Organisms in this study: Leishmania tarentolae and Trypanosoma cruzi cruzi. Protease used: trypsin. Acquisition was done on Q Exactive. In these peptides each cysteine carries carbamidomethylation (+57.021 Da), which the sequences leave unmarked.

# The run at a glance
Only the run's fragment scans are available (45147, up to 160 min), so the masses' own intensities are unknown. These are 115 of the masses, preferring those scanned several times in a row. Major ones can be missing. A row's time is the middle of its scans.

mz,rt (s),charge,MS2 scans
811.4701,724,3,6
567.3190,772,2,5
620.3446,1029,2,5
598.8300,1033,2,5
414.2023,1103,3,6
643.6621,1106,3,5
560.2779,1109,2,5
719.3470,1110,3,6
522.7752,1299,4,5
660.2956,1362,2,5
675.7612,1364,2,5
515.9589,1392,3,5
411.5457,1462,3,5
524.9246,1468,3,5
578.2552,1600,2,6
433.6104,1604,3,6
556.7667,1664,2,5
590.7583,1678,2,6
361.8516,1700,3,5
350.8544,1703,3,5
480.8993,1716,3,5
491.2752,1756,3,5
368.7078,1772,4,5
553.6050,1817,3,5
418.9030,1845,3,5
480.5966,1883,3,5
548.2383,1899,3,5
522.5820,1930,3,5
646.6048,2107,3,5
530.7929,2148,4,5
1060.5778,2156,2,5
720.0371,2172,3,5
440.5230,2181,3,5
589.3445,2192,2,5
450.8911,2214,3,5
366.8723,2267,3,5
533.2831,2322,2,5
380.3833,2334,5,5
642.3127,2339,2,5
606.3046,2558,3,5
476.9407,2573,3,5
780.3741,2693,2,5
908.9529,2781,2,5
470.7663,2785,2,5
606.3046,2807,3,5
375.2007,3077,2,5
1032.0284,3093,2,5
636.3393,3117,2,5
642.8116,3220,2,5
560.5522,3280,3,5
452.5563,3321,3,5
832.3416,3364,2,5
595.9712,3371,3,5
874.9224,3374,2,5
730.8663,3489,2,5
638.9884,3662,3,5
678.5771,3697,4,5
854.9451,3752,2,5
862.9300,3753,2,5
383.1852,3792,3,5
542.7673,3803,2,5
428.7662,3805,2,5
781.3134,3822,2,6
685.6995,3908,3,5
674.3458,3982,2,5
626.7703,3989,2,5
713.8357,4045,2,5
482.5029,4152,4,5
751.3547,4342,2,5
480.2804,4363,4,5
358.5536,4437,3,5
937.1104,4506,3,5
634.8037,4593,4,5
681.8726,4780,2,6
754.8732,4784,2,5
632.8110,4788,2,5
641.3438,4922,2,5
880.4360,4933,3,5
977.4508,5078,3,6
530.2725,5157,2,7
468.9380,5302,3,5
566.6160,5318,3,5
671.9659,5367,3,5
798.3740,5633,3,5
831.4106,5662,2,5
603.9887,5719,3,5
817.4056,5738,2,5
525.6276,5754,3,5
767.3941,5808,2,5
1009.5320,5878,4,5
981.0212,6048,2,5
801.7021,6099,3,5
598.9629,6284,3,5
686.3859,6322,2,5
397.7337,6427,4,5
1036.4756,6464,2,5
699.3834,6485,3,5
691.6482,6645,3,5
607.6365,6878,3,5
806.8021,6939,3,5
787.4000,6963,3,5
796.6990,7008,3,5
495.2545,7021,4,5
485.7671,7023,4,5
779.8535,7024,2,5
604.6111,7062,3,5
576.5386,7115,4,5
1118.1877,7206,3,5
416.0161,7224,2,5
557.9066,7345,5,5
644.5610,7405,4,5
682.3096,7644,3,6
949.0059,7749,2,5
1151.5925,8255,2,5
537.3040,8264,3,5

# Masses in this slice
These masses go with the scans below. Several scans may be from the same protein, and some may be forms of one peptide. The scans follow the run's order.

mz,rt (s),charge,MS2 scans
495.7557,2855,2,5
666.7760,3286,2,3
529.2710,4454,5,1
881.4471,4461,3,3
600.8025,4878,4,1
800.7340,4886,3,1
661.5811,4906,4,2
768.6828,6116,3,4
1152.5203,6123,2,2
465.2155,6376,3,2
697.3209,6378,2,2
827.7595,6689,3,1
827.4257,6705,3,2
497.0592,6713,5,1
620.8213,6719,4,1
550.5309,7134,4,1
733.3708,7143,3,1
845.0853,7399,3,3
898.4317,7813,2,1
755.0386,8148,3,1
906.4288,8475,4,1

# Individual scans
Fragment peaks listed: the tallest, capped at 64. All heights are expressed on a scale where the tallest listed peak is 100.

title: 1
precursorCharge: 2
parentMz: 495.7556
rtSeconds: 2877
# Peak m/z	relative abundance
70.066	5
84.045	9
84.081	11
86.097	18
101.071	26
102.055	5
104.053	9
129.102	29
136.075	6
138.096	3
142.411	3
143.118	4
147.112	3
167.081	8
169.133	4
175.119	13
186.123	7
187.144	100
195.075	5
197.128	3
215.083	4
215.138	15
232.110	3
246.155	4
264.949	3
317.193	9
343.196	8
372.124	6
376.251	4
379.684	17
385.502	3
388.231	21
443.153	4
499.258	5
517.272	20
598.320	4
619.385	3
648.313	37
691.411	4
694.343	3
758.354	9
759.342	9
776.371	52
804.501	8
Putative IDs:
1. TIQMEAAAR (confidence 0.99)
Source protein: Large ribosomal subunit protein uL4m (Tc00.1047053504149.130, Q4DUP9, Trypanosoma cruzi)
Ions assigned:
84.045: imm. E-H2O
86.097: imm. L/I
101.071: imm. Q
102.055: imm. E
104.053: imm. M
175.119: y1
187.144: a2
197.128: b2-H2O
215.138: b2
246.155: y2
317.193: y3
343.196: b3
379.684: y7-H2O++
388.231: y4
499.258: y5-H2O
517.272: y5
648.313: y6
758.354: y7-H2O
759.342: y7-NH3
776.371: y7

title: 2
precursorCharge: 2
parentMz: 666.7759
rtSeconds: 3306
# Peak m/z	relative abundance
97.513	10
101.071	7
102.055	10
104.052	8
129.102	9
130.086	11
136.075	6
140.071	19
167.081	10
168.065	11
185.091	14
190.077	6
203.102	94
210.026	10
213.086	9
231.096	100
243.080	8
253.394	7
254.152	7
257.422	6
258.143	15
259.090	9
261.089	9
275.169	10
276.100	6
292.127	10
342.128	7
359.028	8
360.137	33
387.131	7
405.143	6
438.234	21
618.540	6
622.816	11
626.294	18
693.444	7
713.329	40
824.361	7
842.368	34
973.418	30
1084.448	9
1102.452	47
Putative IDs:
1. TEEMESGMYQK (confidence 0.99)
Source protein: Large ribosomal subunit protein uL4m (Tc00.1047053504149.130, Q4DUP9, Trypanosoma cruzi)
Ions assigned:
101.071: imm. Q
102.055: imm. E
104.052: imm. M
129.102: y1-H2O
130.086: y1-NH3
136.075: imm. Y
203.102: a2
213.086: b2-H2O
231.096: b2
243.080: internal EM-H2O
258.143: y2-NH3
259.090: internal EE
261.089: internal EM
275.169: y2
276.100: internal SGM
292.127: internal YQ
342.128: b3-H2O
360.137: b3
405.143: internal MESG
438.234: y3
626.294: y5
713.329: y6
824.361: y7-H2O
842.368: y7
1084.448: y9-H2O
1102.452: y9

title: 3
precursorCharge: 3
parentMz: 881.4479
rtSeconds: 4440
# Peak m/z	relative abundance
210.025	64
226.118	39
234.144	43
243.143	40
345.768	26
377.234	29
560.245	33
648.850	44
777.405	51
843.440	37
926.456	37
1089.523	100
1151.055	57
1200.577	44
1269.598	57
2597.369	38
Putative IDs:
1. NKVVRPTLLCDEQYDYNKTASK (confidence 0.90)
Source protein: Large ribosomal subunit protein uL4m (Tc00.1047053504149.130, Q4DUP9, Trypanosoma cruzi)
Ions assigned:
226.118: b2-NH3
234.144: y2
243.143: b2
648.850: b11++
777.405: b13++
926.456: y8
1089.523: y9
1151.055: y19++
1200.577: y20++

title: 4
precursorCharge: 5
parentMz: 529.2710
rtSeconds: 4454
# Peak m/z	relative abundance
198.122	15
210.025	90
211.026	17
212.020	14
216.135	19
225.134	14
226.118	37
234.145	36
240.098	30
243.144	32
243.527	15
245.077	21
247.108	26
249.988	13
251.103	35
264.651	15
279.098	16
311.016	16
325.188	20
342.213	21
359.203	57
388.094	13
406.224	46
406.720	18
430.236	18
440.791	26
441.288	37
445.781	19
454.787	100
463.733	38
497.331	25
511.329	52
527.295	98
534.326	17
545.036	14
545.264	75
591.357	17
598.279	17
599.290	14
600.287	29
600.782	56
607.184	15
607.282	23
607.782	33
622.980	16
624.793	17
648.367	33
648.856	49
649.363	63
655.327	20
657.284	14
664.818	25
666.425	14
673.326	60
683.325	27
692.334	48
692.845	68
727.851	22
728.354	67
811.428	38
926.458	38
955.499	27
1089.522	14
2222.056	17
Same neutral mass as scan 3, in a different charge state and at about the same time. Recurring here: scan 3's b2, b11++, y2, y8 and y9.
Putative IDs:
1. NKVVRPTLLCDEQYDYNKTASK (confidence 0.99)
Source protein: Large ribosomal subunit protein uL4m (Tc00.1047053504149.130, Q4DUP9, Trypanosoma cruzi)
Ions assigned:
216.135: y2-H2O
225.134: b2-H2O
226.118: b2-NH3
234.145: y2
243.144: b2
245.077: internal DE
251.103: internal YD-CO
279.098: internal YD
325.188: b3-NH3
342.213: b3
445.781: b8-H2O++
454.787: b8++
463.733: y8++
511.329: b9++
534.326: y5
545.264: y9++
600.287: y10-H2O++
600.782: y10-NH3++
648.367: y6
648.856: b11++
649.363: b11++ M+1
811.428: y7
926.458: y8
1089.522: y9

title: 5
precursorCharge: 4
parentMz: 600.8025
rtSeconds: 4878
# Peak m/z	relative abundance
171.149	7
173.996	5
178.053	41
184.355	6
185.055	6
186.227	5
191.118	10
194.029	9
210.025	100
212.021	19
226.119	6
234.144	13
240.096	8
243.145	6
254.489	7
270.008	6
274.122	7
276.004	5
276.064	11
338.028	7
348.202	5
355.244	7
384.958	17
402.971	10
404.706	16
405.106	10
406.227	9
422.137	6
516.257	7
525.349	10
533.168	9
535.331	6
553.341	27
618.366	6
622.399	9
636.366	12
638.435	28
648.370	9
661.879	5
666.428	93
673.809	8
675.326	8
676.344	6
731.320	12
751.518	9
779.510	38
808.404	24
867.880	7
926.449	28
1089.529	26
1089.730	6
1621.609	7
Against scan 4, this peptide measures about 242.14 Da lighter. The peaks in common include scan 4's y2, y6, y8 and y9.
Putative IDs:
1. VVRPTLLCDEQYDYNKTASK (confidence 0.99)
Source protein: Large ribosomal subunit protein uL4m (Tc00.1047053504149.130, Q4DUP9, Trypanosoma cruzi)
Ions assigned:
171.149: a2
234.144: y2
355.244: b3
405.106: internal CDE
406.227: y4
525.349: a5
535.331: b5-H2O
553.341: b5
638.435: a6
648.370: y6
666.428: b6
673.809: y11++
731.320: y12++
751.518: a7
779.510: b7
867.880: y14++
926.449: y8
1089.529: y9

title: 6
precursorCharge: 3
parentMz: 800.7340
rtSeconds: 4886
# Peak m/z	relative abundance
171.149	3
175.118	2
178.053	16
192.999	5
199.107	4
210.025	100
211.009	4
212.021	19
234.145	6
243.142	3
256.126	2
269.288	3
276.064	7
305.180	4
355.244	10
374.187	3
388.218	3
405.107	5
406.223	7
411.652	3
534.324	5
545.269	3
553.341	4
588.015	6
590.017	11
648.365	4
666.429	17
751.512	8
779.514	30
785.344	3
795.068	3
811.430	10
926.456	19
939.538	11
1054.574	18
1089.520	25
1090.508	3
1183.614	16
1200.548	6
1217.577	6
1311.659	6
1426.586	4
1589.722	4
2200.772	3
Same neutral mass as scan 5, in a different charge state and at about the same time. Recurring here: that scan's b5, b6, b7, y2, y4, y6, y8 and y9.
Putative IDs:
1. VVRPTLLCDEQYDYNKTASK (confidence 0.99)
Source protein: Large ribosomal subunit protein uL4m (Tc00.1047053504149.130, Q4DUP9, Trypanosoma cruzi)
Ions assigned:
171.149: a2
199.107: internal PT
234.145: y2
243.142: internal NK
276.064: internal CD
305.180: y3
355.244: b3
388.218: y4-H2O
405.107: internal CDE
406.223: y4
534.324: y5
545.269: y9++
553.341: b5
648.365: y6
666.429: b6
779.514: b7
795.068: precursor-NH3+++
811.430: y7
926.456: y8
939.538: b8
1054.574: b9
1089.520: y9
1183.614: b10
1200.548: y10-NH3
1217.577: y10
1311.659: b11

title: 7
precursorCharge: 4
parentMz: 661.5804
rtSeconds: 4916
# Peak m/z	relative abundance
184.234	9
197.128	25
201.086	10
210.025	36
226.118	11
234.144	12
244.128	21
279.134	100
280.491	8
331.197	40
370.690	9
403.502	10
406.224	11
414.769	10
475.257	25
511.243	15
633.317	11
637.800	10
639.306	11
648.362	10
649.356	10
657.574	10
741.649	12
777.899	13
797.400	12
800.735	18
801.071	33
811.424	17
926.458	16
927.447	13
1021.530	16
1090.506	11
Compared with scan 3, the neutral mass is about 0.97 Da heavier. Recurring here: scan 3's y2 and y8. Shifted by that mass, divided by the ion's charge: that scan's b13++ to 777.899.
Putative IDs:
1. N[Deamidated]KVVRPTLLCDEQYDYNKTASK (confidence 0.85)
2. something unlisted (confidence 0.15)
Source protein: Large ribosomal subunit protein uL4m (Tc00.1047053504149.130, Q4DUP9, Trypanosoma cruzi)
Ions assigned:
226.118: b2-H2O
234.144: y2
244.128: b2
406.224: y4
648.362: y6
649.356: b11++
777.899: b13++
800.735: y20+++
801.071: y20+++ M+1
811.424: y7
926.458: y8

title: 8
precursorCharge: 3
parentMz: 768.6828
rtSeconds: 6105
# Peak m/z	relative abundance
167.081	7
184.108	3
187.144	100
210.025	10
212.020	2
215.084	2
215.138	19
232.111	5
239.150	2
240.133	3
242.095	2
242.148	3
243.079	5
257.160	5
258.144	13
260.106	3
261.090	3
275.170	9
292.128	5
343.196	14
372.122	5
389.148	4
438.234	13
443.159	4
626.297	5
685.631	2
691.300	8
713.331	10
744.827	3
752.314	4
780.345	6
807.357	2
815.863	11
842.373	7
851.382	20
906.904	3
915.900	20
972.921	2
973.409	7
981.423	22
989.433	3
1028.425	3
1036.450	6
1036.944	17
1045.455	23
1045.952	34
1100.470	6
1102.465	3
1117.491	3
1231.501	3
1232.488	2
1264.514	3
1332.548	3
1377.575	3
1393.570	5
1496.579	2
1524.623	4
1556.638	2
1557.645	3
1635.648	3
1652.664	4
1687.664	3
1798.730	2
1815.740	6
Relative to scan 2, the neutral mass is about 971.49 Da heavier. Shared peaks include scan 2's y2, y3, y5, y6, y7 and y9.
Putative IDs:
1. TIQMEAAARTEEMESGMYQK (confidence 0.99)
Source protein: Large ribosomal subunit protein uL4m (Tc00.1047053504149.130, Q4DUP9, Trypanosoma cruzi)
Ions assigned:
187.144: a2
215.138: b2
232.111: internal QM-CO
242.148: internal IQ
243.079: internal ME-H2O
257.160: y2-H2O
258.144: y2-NH3
260.106: internal QM
261.090: internal ME
275.170: y2
292.128: internal YQ
343.196: b3
389.148: internal QME
438.234: y3
626.297: y5
713.331: y6
744.827: y12++
780.345: y13++
807.357: y14-NH3++
815.863: y14++
842.373: y7
851.382: y15++
906.904: y16-H2O++
915.900: y16++
972.921: y17-NH3++
973.409: y8
981.423: y17++
1036.450: y18-H2O++
1036.944: y18-NH3++
1045.455: y18++
1045.952: y18++ M+1
1102.465: y9
1231.501: y10
1332.548: y11

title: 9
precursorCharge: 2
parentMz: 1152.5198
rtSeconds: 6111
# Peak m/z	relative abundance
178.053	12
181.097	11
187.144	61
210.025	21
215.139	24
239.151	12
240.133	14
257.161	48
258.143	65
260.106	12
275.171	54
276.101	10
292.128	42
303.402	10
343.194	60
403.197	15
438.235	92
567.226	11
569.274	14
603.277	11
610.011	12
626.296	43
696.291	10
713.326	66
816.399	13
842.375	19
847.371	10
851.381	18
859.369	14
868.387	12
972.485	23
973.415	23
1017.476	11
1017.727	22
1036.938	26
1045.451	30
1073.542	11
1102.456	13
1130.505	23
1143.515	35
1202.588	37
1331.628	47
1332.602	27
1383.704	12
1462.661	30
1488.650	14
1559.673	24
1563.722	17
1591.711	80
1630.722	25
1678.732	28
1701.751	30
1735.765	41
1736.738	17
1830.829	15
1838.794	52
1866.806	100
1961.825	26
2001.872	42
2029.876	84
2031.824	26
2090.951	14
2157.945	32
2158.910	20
Same neutral mass as scan 8, in a different charge state and at about the same time. The peaks in common include that scan's y3, y5, y6, y7, y8, y9, y15++ and y18++.
Putative IDs:
1. TIQMEAAARTEEMESGMYQK (confidence 0.99)
Source protein: Large ribosomal subunit protein uL4m (Tc00.1047053504149.130, Q4DUP9, Trypanosoma cruzi)
Ions assigned:
187.144: a2
215.139: b2
257.161: y2-H2O
258.143: y2-NH3
260.106: internal QM
275.171: y2
276.101: internal SGM
292.128: internal YQ
343.194: b3
438.235: y3
569.274: y4
603.277: b5
626.296: y5
696.291: y6-NH3
713.326: y6
816.399: b8
842.375: y7
851.381: y15++
859.369: b16-H2O++
868.387: b16++
972.485: b9
973.415: y8
1036.938: y18-NH3++
1045.451: y18++
1073.542: b10
1102.456: y9
1143.515: precursor-H2O++
1202.588: b11
1331.628: b12
1462.661: b13
1488.650: y12
1559.673: y13
1563.722: a14
1591.711: b14
1630.722: y14
1678.732: b15
1701.751: y15
1735.765: b16
1830.829: y16
1866.806: b17
1961.825: y17
2001.872: a18
2029.876: b18
2157.945: b19

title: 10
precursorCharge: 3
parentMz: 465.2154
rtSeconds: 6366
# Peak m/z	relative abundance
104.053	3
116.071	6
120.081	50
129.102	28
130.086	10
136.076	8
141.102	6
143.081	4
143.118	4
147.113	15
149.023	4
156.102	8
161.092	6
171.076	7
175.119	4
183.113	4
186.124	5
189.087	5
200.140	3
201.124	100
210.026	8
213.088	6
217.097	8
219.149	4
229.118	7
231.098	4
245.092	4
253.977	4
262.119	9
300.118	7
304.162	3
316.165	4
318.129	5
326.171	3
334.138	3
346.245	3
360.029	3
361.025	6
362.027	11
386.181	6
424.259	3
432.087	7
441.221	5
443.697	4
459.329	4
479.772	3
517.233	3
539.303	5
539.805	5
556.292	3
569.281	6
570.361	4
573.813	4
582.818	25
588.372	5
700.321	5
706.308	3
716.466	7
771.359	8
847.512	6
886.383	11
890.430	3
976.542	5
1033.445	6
Putative IDs:
1. FNVFDAMQHER (confidence 0.99)
Source protein: Large ribosomal subunit protein uL4m (Tc00.1047053504149.130, Q4DUP9, Trypanosoma cruzi)
Ions assigned:
104.053: imm. M
120.081: imm. F
175.119: y1
245.092: b2-NH3
262.119: b2
304.162: y2
334.138: internal FDA
386.181: y6++
441.221: y3
443.697: y7++
517.233: y8++
569.281: y4
700.321: y5
771.359: y6
886.383: y7
1033.445: y8

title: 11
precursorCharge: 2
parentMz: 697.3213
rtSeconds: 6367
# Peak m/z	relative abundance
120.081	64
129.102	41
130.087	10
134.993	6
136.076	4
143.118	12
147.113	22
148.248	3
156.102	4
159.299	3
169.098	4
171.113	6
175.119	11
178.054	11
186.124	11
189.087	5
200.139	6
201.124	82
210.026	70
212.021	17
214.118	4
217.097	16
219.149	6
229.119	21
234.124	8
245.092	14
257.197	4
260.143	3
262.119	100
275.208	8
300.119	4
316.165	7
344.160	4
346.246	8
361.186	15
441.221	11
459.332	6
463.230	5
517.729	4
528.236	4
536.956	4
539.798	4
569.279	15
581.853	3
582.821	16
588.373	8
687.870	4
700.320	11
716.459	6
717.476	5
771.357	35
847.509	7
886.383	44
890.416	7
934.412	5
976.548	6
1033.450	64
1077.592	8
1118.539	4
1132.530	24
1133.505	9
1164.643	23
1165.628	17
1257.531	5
Same neutral mass as scan 10, in a different charge state and at about the same time. Shared peaks include scan 10's b2, y1, y3, y4, y5, y6, y7 and y8.
Putative IDs:
1. FNVFDAMQHER (confidence 0.99)
Source protein: Large ribosomal subunit protein uL4m (Tc00.1047053504149.130, Q4DUP9, Trypanosoma cruzi)
Ions assigned:
120.081: imm. F
175.119: y1
186.124: internal NV-CO
214.118: internal NV
234.124: a2
245.092: b2-NH3
262.119: b2
344.160: b3-NH3
361.186: b3
441.221: y3
569.279: y4
700.320: y5
771.357: y6
886.383: y7
1033.450: y8
1132.530: y9

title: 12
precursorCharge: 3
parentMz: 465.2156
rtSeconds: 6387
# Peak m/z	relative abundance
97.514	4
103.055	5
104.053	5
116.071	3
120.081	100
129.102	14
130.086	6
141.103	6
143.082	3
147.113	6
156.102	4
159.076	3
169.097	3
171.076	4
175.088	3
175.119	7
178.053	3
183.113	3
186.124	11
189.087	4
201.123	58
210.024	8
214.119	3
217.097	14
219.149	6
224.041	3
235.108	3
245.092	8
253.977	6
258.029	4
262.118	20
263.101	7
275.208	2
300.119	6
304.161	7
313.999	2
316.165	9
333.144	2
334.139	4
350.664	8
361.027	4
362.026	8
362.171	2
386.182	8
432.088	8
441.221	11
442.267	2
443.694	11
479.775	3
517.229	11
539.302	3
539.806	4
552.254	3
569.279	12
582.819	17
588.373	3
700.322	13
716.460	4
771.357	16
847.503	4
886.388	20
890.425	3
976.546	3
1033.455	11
The same precursor as scan 10 and at about the same time. The peaks in common include scan 10's y4, y5, y6, y6++, y7, y7++, y8 and y8++.
Putative IDs:
1. FNVFDAMQHER (confidence 0.99)
Source protein: Large ribosomal subunit protein uL4m (Tc00.1047053504149.130, Q4DUP9, Trypanosoma cruzi)
Ions assigned:
104.053: imm. M
120.081: imm. F
175.119: y1
186.124: internal NV-CO
214.119: internal NV
235.108: internal FD-CO
245.092: b2-NH3
262.118: b2
263.101: internal FD
304.161: y2
334.139: internal FDA
350.664: y5++
362.171: internal VFD
386.182: y6++
441.221: y3
443.694: y7++
517.229: y8++
552.254: y4-NH3
569.279: y4
700.322: y5
771.357: y6
886.388: y7
1033.455: y8

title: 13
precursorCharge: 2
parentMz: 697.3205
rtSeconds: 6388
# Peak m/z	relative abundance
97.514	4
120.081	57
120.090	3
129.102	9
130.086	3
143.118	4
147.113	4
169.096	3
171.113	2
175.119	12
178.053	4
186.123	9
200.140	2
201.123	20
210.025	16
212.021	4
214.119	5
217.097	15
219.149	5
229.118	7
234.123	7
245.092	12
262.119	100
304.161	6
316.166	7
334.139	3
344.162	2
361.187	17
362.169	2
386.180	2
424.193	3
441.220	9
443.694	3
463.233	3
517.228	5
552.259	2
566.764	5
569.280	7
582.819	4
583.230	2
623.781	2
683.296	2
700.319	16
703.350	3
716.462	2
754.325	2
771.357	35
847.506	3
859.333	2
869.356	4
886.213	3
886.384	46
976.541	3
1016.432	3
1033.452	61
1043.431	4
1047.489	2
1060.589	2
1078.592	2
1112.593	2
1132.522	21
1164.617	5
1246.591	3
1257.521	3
Same neutral mass as scan 12, at another charge and at about the same time. Shared peaks include scan 12's y4, y5, y6, y6++, y7, y7++, y8 and y8++.
Putative IDs:
1. FNVFDAMQHER (confidence 0.99)
Source protein: Large ribosomal subunit protein uL4m (Tc00.1047053504149.130, Q4DUP9, Trypanosoma cruzi)
Ions assigned:
120.081: imm. F
175.119: y1
186.123: internal NV-CO
214.119: internal NV
234.123: a2
245.092: b2-NH3
262.119: b2
304.161: y2
334.139: internal FDA
344.162: b3-NH3
361.187: b3
362.169: internal VFD
386.180: y6++
424.193: y3-NH3
441.220: y3
443.694: y7++
517.228: y8++
566.764: y9++
569.280: y4
623.781: y10++
683.296: y5-NH3
700.319: y5
754.325: y6-NH3
771.357: y6
869.356: y7-NH3
886.384: y7
1016.432: y8-NH3
1033.452: y8
1132.522: y9

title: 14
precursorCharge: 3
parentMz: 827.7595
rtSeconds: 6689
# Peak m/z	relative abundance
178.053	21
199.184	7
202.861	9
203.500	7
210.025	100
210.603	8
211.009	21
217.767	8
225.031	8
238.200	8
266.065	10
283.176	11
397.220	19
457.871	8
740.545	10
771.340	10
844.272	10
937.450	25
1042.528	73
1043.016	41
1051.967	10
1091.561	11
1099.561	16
Putative IDs:
1. GPKNPIPINRFNVFDAMQHER at M+1 (confidence 0.60)
2. something unlisted (confidence 0.40)
Source protein: Large ribosomal subunit protein uL4m (Tc00.1047053504149.130, Q4DUP9, Trypanosoma cruzi), if the peptide is right
Ions assigned:
283.176: b3
397.220: b4
1042.528: y17++

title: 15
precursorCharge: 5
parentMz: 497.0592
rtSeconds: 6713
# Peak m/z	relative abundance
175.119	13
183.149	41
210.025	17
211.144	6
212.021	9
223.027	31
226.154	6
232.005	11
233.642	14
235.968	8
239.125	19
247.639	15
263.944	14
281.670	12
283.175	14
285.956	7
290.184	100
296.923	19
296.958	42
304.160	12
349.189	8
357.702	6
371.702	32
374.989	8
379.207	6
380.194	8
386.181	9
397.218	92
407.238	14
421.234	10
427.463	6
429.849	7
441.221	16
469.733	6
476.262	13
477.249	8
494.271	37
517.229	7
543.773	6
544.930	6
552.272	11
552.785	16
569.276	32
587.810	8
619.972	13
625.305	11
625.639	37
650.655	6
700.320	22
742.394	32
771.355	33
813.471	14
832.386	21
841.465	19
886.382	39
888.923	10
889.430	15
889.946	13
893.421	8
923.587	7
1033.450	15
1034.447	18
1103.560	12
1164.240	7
Putative IDs:
1. GPKNPIPINRFNVFDAMQHER at M+1 (confidence 0.99)
Source protein: Large ribosomal subunit protein uL4m (Tc00.1047053504149.130, Q4DUP9, Trypanosoma cruzi)
Ions assigned:
175.119: y1
239.125: b5-NH3++
247.639: b5++
283.175: b3
304.160: y2
379.207: b4-H2O
380.194: b4-NH3
386.181: y6++
397.218: b4
441.221: y3
476.262: b5-H2O
477.249: b5-NH3
494.271: b5
517.229: y8++
569.276: y4
625.305: y15+++
625.639: y15+++ M+1
700.320: y5
742.394: internal PINRFN
771.355: y6
832.386: y13++
886.382: y7
888.923: y14++
889.430: y14++ M+1
1033.450: y8
1034.447: y8 M+1

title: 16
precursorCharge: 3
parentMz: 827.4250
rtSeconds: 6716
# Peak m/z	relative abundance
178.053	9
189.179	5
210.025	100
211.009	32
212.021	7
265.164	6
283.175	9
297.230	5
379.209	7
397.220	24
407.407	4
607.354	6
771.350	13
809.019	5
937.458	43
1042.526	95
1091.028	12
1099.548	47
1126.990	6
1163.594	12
Putative IDs:
1. GPKNPIPINRFNVFDAMQHER (confidence 0.90)
Source protein: Large ribosomal subunit protein uL4m (Tc00.1047053504149.130, Q4DUP9, Trypanosoma cruzi)
Ions assigned:
265.164: b3-H2O
283.175: b3
379.209: b4-H2O
397.220: b4
607.354: b6
771.350: y6
937.458: y15++
1042.526: y17++
1091.028: y18-NH3++
1099.548: y18++
1163.594: y19++

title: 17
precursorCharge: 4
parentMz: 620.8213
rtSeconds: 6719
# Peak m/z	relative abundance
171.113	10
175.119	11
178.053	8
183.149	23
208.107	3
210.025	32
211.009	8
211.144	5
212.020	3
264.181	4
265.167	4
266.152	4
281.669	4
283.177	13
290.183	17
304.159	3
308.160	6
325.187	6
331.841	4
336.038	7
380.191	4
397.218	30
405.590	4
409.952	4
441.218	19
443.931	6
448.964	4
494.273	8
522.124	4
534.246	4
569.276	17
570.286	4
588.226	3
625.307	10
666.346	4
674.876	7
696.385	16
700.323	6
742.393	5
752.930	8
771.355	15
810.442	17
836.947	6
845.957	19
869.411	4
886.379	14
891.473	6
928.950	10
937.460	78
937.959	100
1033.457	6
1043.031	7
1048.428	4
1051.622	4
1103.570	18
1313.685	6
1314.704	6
The same neutral mass as scan 16, at another charge and at about the same time. The peaks in common include that scan's b3, b4, y6 and y15++.
Putative IDs:
1. GPKNPIPINRFNVFDAMQHER (confidence 0.99)
Source protein: Large ribosomal subunit protein uL4m (Tc00.1047053504149.130, Q4DUP9, Trypanosoma cruzi)
Ions assigned:
175.119: y1
265.167: b3-H2O
266.152: b3-NH3
283.177: b3
304.159: y2
325.187: internal NPI
380.191: b4-NH3
397.218: b4
441.218: y3
494.273: b5
569.276: y4
625.307: y15+++
674.876: b12++
700.323: y5
742.393: internal PINRFN
771.355: y6
886.379: y7
928.950: y15-NH3++
937.460: y15++
937.959: y15++ M+1
1033.457: y8

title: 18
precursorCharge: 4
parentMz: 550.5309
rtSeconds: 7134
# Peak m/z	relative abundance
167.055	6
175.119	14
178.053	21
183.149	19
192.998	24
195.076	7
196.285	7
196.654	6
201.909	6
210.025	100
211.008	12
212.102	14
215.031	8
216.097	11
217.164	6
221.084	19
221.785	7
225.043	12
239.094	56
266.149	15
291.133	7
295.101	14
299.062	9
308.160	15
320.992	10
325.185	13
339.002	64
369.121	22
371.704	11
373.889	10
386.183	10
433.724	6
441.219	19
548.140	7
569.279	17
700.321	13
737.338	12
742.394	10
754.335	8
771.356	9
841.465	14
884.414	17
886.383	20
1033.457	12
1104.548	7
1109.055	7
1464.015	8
Putative IDs:
1. NPIPINRFNVFDAMQHER at M+1 (confidence 0.98)
Source protein: Large ribosomal subunit protein uL4m (Tc00.1047053504149.130, Q4DUP9, Trypanosoma cruzi)
Ions assigned:
175.119: y1
195.076: b2-NH3
212.102: b2
308.160: b3-NH3
325.185: b3
386.183: y6++
441.219: y3
569.279: y4
700.321: y5
742.394: internal PINRFN
754.335: y6-NH3
771.356: y6
886.383: y7
1033.457: y8

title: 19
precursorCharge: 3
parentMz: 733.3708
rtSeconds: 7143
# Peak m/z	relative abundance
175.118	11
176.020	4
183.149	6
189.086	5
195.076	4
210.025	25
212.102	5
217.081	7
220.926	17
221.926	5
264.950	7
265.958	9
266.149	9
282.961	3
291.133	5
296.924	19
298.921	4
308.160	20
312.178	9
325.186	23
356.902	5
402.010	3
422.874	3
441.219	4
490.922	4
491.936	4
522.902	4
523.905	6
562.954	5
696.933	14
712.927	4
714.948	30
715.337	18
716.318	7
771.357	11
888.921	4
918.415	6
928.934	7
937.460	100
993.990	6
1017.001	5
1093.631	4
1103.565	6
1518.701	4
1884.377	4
Relative to scan 16, this peptide measures about 282.16 Da lighter. The peaks in common include scan 16's y6 and y15++. Shifted by that mass: that scan's b6 to 325.186 (b3 here).
Putative IDs:
1. NPIPINRFNVFDAMQHER (confidence 0.90)
Source protein: Large ribosomal subunit protein uL4m (Tc00.1047053504149.130, Q4DUP9, Trypanosoma cruzi)
Ions assigned:
175.118: y1
195.076: b2-NH3
212.102: b2
308.160: b3-NH3
325.186: b3
441.219: y3
771.357: y6
888.921: y14++
928.934: y15-NH3++
937.460: y15++
993.990: y16++

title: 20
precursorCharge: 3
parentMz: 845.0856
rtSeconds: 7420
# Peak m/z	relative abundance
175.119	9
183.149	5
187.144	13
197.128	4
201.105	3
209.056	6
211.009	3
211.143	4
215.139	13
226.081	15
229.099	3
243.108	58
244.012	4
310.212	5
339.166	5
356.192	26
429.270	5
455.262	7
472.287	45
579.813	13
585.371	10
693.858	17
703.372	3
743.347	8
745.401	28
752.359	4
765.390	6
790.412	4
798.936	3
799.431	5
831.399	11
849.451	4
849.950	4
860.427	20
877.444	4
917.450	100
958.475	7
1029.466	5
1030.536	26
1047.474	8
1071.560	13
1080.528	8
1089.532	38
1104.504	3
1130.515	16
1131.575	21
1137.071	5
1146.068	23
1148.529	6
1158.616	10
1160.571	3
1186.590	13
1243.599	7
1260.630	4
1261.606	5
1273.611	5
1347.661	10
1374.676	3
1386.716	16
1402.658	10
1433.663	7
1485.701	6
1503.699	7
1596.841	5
Putative IDs:
1. NQLPERGYLDSETLGDCLPSLR (confidence 0.99)
Source protein: Large ribosomal subunit protein uL4m (Tc00.1047053504149.130, Q4DUP9, Trypanosoma cruzi)
Ions assigned:
175.119: y1
183.149: internal LP-CO
187.144: internal TL-CO
197.128: internal TL-H2O
211.143: internal LP
215.139: internal TL
226.081: b2-NH3
243.108: b2
339.166: b3-NH3
356.192: b3
455.262: y4-NH3
472.287: y4
585.371: y5
743.347: b13-H2O++
745.401: y6
752.359: b13++
860.427: y7
917.450: y8
958.475: b8
1030.536: y9
1071.560: b9
1080.528: y19-H2O++
1089.532: y19++
1131.575: y10
1137.071: y20-H2O++
1146.068: y20++
1186.590: b10
1243.599: y11-NH3
1260.630: y11
1273.611: b11
1347.661: y12
1402.658: b12
1485.701: b13-H2O
1503.699: b13

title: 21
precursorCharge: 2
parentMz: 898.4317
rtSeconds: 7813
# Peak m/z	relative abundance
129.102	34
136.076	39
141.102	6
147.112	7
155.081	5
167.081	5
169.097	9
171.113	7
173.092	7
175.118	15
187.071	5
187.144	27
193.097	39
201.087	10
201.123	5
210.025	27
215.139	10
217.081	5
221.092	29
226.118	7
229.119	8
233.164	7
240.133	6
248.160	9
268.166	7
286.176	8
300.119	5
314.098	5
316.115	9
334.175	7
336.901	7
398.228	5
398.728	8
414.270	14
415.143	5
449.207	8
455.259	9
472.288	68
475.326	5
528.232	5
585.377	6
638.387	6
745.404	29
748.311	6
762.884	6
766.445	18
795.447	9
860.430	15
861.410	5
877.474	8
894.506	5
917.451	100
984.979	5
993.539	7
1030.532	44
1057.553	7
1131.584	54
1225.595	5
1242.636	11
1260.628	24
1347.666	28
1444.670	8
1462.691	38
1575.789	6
Relative to scan 20, the neutral mass is about 737.39 Da lighter. Shared peaks include scan 20's y5, y6, y7, y8, y9, y10, y11 and y12. Shifted by that mass: that scan's b8 to 221.092 (b2 here), b9 to 334.175 (b3 here), b10 to 449.207 (b4 here).
Putative IDs:
1. GYLDSETLGDCLPSLR (confidence 0.99)
Source protein: Large ribosomal subunit protein uL4m (Tc00.1047053504149.130, Q4DUP9, Trypanosoma cruzi)
Ions assigned:
136.076: imm. Y
171.113: internal LG
175.118: y1
187.144: internal TL-CO
193.097: a2
201.123: internal SL
215.139: internal TL
217.081: internal SE
221.092: b2
229.119: internal LD
334.175: b3
449.207: b4
455.259: y4-NH3
472.288: y4
585.377: y5
745.404: y6
748.311: b7-H2O
860.430: y7
861.410: b8-H2O
917.451: y8
1030.532: y9
1131.584: y10
1242.636: y11-H2O
1260.628: y11
1347.666: y12
1444.670: y13-H2O
1462.691: y13
1575.789: y14

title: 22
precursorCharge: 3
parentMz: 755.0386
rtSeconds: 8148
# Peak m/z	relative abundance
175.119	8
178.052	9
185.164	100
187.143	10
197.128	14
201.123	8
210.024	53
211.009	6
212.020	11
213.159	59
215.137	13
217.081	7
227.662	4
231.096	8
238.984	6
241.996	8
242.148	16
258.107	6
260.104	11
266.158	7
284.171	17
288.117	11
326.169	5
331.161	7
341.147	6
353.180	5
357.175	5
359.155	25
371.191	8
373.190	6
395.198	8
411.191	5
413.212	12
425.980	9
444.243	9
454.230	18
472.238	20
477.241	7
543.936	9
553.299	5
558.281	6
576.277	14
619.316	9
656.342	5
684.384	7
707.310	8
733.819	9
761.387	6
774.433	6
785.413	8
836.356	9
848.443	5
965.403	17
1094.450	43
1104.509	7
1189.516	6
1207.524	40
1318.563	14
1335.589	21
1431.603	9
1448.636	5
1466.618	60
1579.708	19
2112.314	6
Putative IDs:
1. LVITEGAIMQLEEEMYEHK (confidence 0.99)
Source protein: Large ribosomal subunit protein uL4m (Tc00.1047053504149.130, Q4DUP9, Trypanosoma cruzi)
Ions assigned:
185.164: a2
187.143: internal IT-CO
197.128: internal IT-H2O
213.159: b2
215.137: internal IT
231.096: internal TE
242.148: internal QL
258.107: internal EGA
260.104: internal MQ
266.158: y2-H2O
284.171: y2
288.117: internal TEG
353.180: internal QLE-H2O
359.155: internal TEGA
371.191: internal QLE
373.190: internal IMQ
395.198: y3-H2O
413.212: y3
576.277: y4
684.384: b7
707.310: y5
733.819: y11++
836.356: y6
965.403: y7
1094.450: y8
1189.516: y9-H2O
1207.524: y9
1318.563: y10-NH3
1335.589: y10
1448.636: y11-H2O
1466.618: y11
1579.708: y12

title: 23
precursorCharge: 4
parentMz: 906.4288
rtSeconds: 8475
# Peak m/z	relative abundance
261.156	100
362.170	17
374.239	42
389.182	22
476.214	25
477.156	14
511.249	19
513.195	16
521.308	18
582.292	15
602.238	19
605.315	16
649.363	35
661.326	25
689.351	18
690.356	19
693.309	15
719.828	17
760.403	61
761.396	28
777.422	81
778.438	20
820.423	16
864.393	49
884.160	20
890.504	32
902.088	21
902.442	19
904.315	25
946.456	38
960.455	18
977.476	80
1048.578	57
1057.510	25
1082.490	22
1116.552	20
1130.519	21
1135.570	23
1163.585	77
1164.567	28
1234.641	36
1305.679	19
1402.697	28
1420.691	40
Putative IDs:
1. FVDNPYQLWTDEANASYSVDAADGTIQQFIGGK at M+2 (confidence 0.95)
Source protein: Large ribosomal subunit protein uL4m (Tc00.1047053504149.130, Q4DUP9, Trypanosoma cruzi)
Ions assigned:
261.156: y3
362.170: b3
374.239: y4
389.182: internal PYQ
476.214: b4
521.308: y5
649.363: y6
760.403: y15++
777.422: y7
864.393: b7
890.504: y8
960.455: b8-NH3
977.476: b8
1048.578: y10
1234.641: y12
1305.679: y13
1402.697: y14-H2O
1420.691: y14

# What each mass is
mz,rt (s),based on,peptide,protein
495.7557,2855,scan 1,TIQMEAAAR,Large ribosomal subunit protein uL4m (Q4DUP9)
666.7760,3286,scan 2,TEEMESGMYQK,Large ribosomal subunit protein uL4m (Q4DUP9)
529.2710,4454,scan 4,NKVVRPTLLCDEQYDYNKTASK,Large ribosomal subunit protein uL4m (Q4DUP9)
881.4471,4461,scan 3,NKVVRPTLLCDEQYDYNKTASK,Large ribosomal subunit protein uL4m (Q4DUP9)
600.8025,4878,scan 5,VVRPTLLCDEQYDYNKTASK,Large ribosomal subunit protein uL4m (Q4DUP9)
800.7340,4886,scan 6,VVRPTLLCDEQYDYNKTASK,Large ribosomal subunit protein uL4m (Q4DUP9)
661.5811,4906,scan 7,N[Deamidated]KVVRPTLLCDEQYDYNKTASK,Large ribosomal subunit protein uL4m (Q4DUP9)
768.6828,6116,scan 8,TIQMEAAARTEEMESGMYQK,Large ribosomal subunit protein uL4m (Q4DUP9)
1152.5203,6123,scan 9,TIQMEAAARTEEMESGMYQK,Large ribosomal subunit protein uL4m (Q4DUP9)
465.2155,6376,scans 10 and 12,FNVFDAMQHER,Large ribosomal subunit protein uL4m (Q4DUP9)
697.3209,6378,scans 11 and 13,FNVFDAMQHER,Large ribosomal subunit protein uL4m (Q4DUP9)
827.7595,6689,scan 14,GPKNPIPINRFNVFDAMQHER at M+1 (uncertain),"Large ribosomal subunit protein uL4m (Q4DUP9), if the peptide is right"
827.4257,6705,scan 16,GPKNPIPINRFNVFDAMQHER,Large ribosomal subunit protein uL4m (Q4DUP9)
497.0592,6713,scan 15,GPKNPIPINRFNVFDAMQHER at M+1,Large ribosomal subunit protein uL4m (Q4DUP9)
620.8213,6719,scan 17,GPKNPIPINRFNVFDAMQHER,Large ribosomal subunit protein uL4m (Q4DUP9)
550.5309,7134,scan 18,NPIPINRFNVFDAMQHER at M+1,Large ribosomal subunit protein uL4m (Q4DUP9)
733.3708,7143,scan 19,NPIPINRFNVFDAMQHER,Large ribosomal subunit protein uL4m (Q4DUP9)
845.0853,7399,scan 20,NQLPERGYLDSETLGDCLPSLR,Large ribosomal subunit protein uL4m (Q4DUP9)
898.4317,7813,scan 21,GYLDSETLGDCLPSLR,Large ribosomal subunit protein uL4m (Q4DUP9)
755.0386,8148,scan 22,LVITEGAIMQLEEEMYEHK,Large ribosomal subunit protein uL4m (Q4DUP9)
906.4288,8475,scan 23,FVDNPYQLWTDEANASYSVDAADGTIQQFIGGK at M+2,Large ribosomal subunit protein uL4m (Q4DUP9)

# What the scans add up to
- Scans 1, 2, 3, 4, 5, 6, 7, 8, 9, 10, 11, 12, 13, 15, 16, 17, 18, 19, 20, 21, 22 and 23: 12 peptides of Large ribosomal subunit protein uL4m (Tc00.1047053504149.130, Q4DUP9, Trypanosoma cruzi). These scans cover residues 299-320, 328-367 and 377-451 of its 459 residues. Scan 14 may belong here too.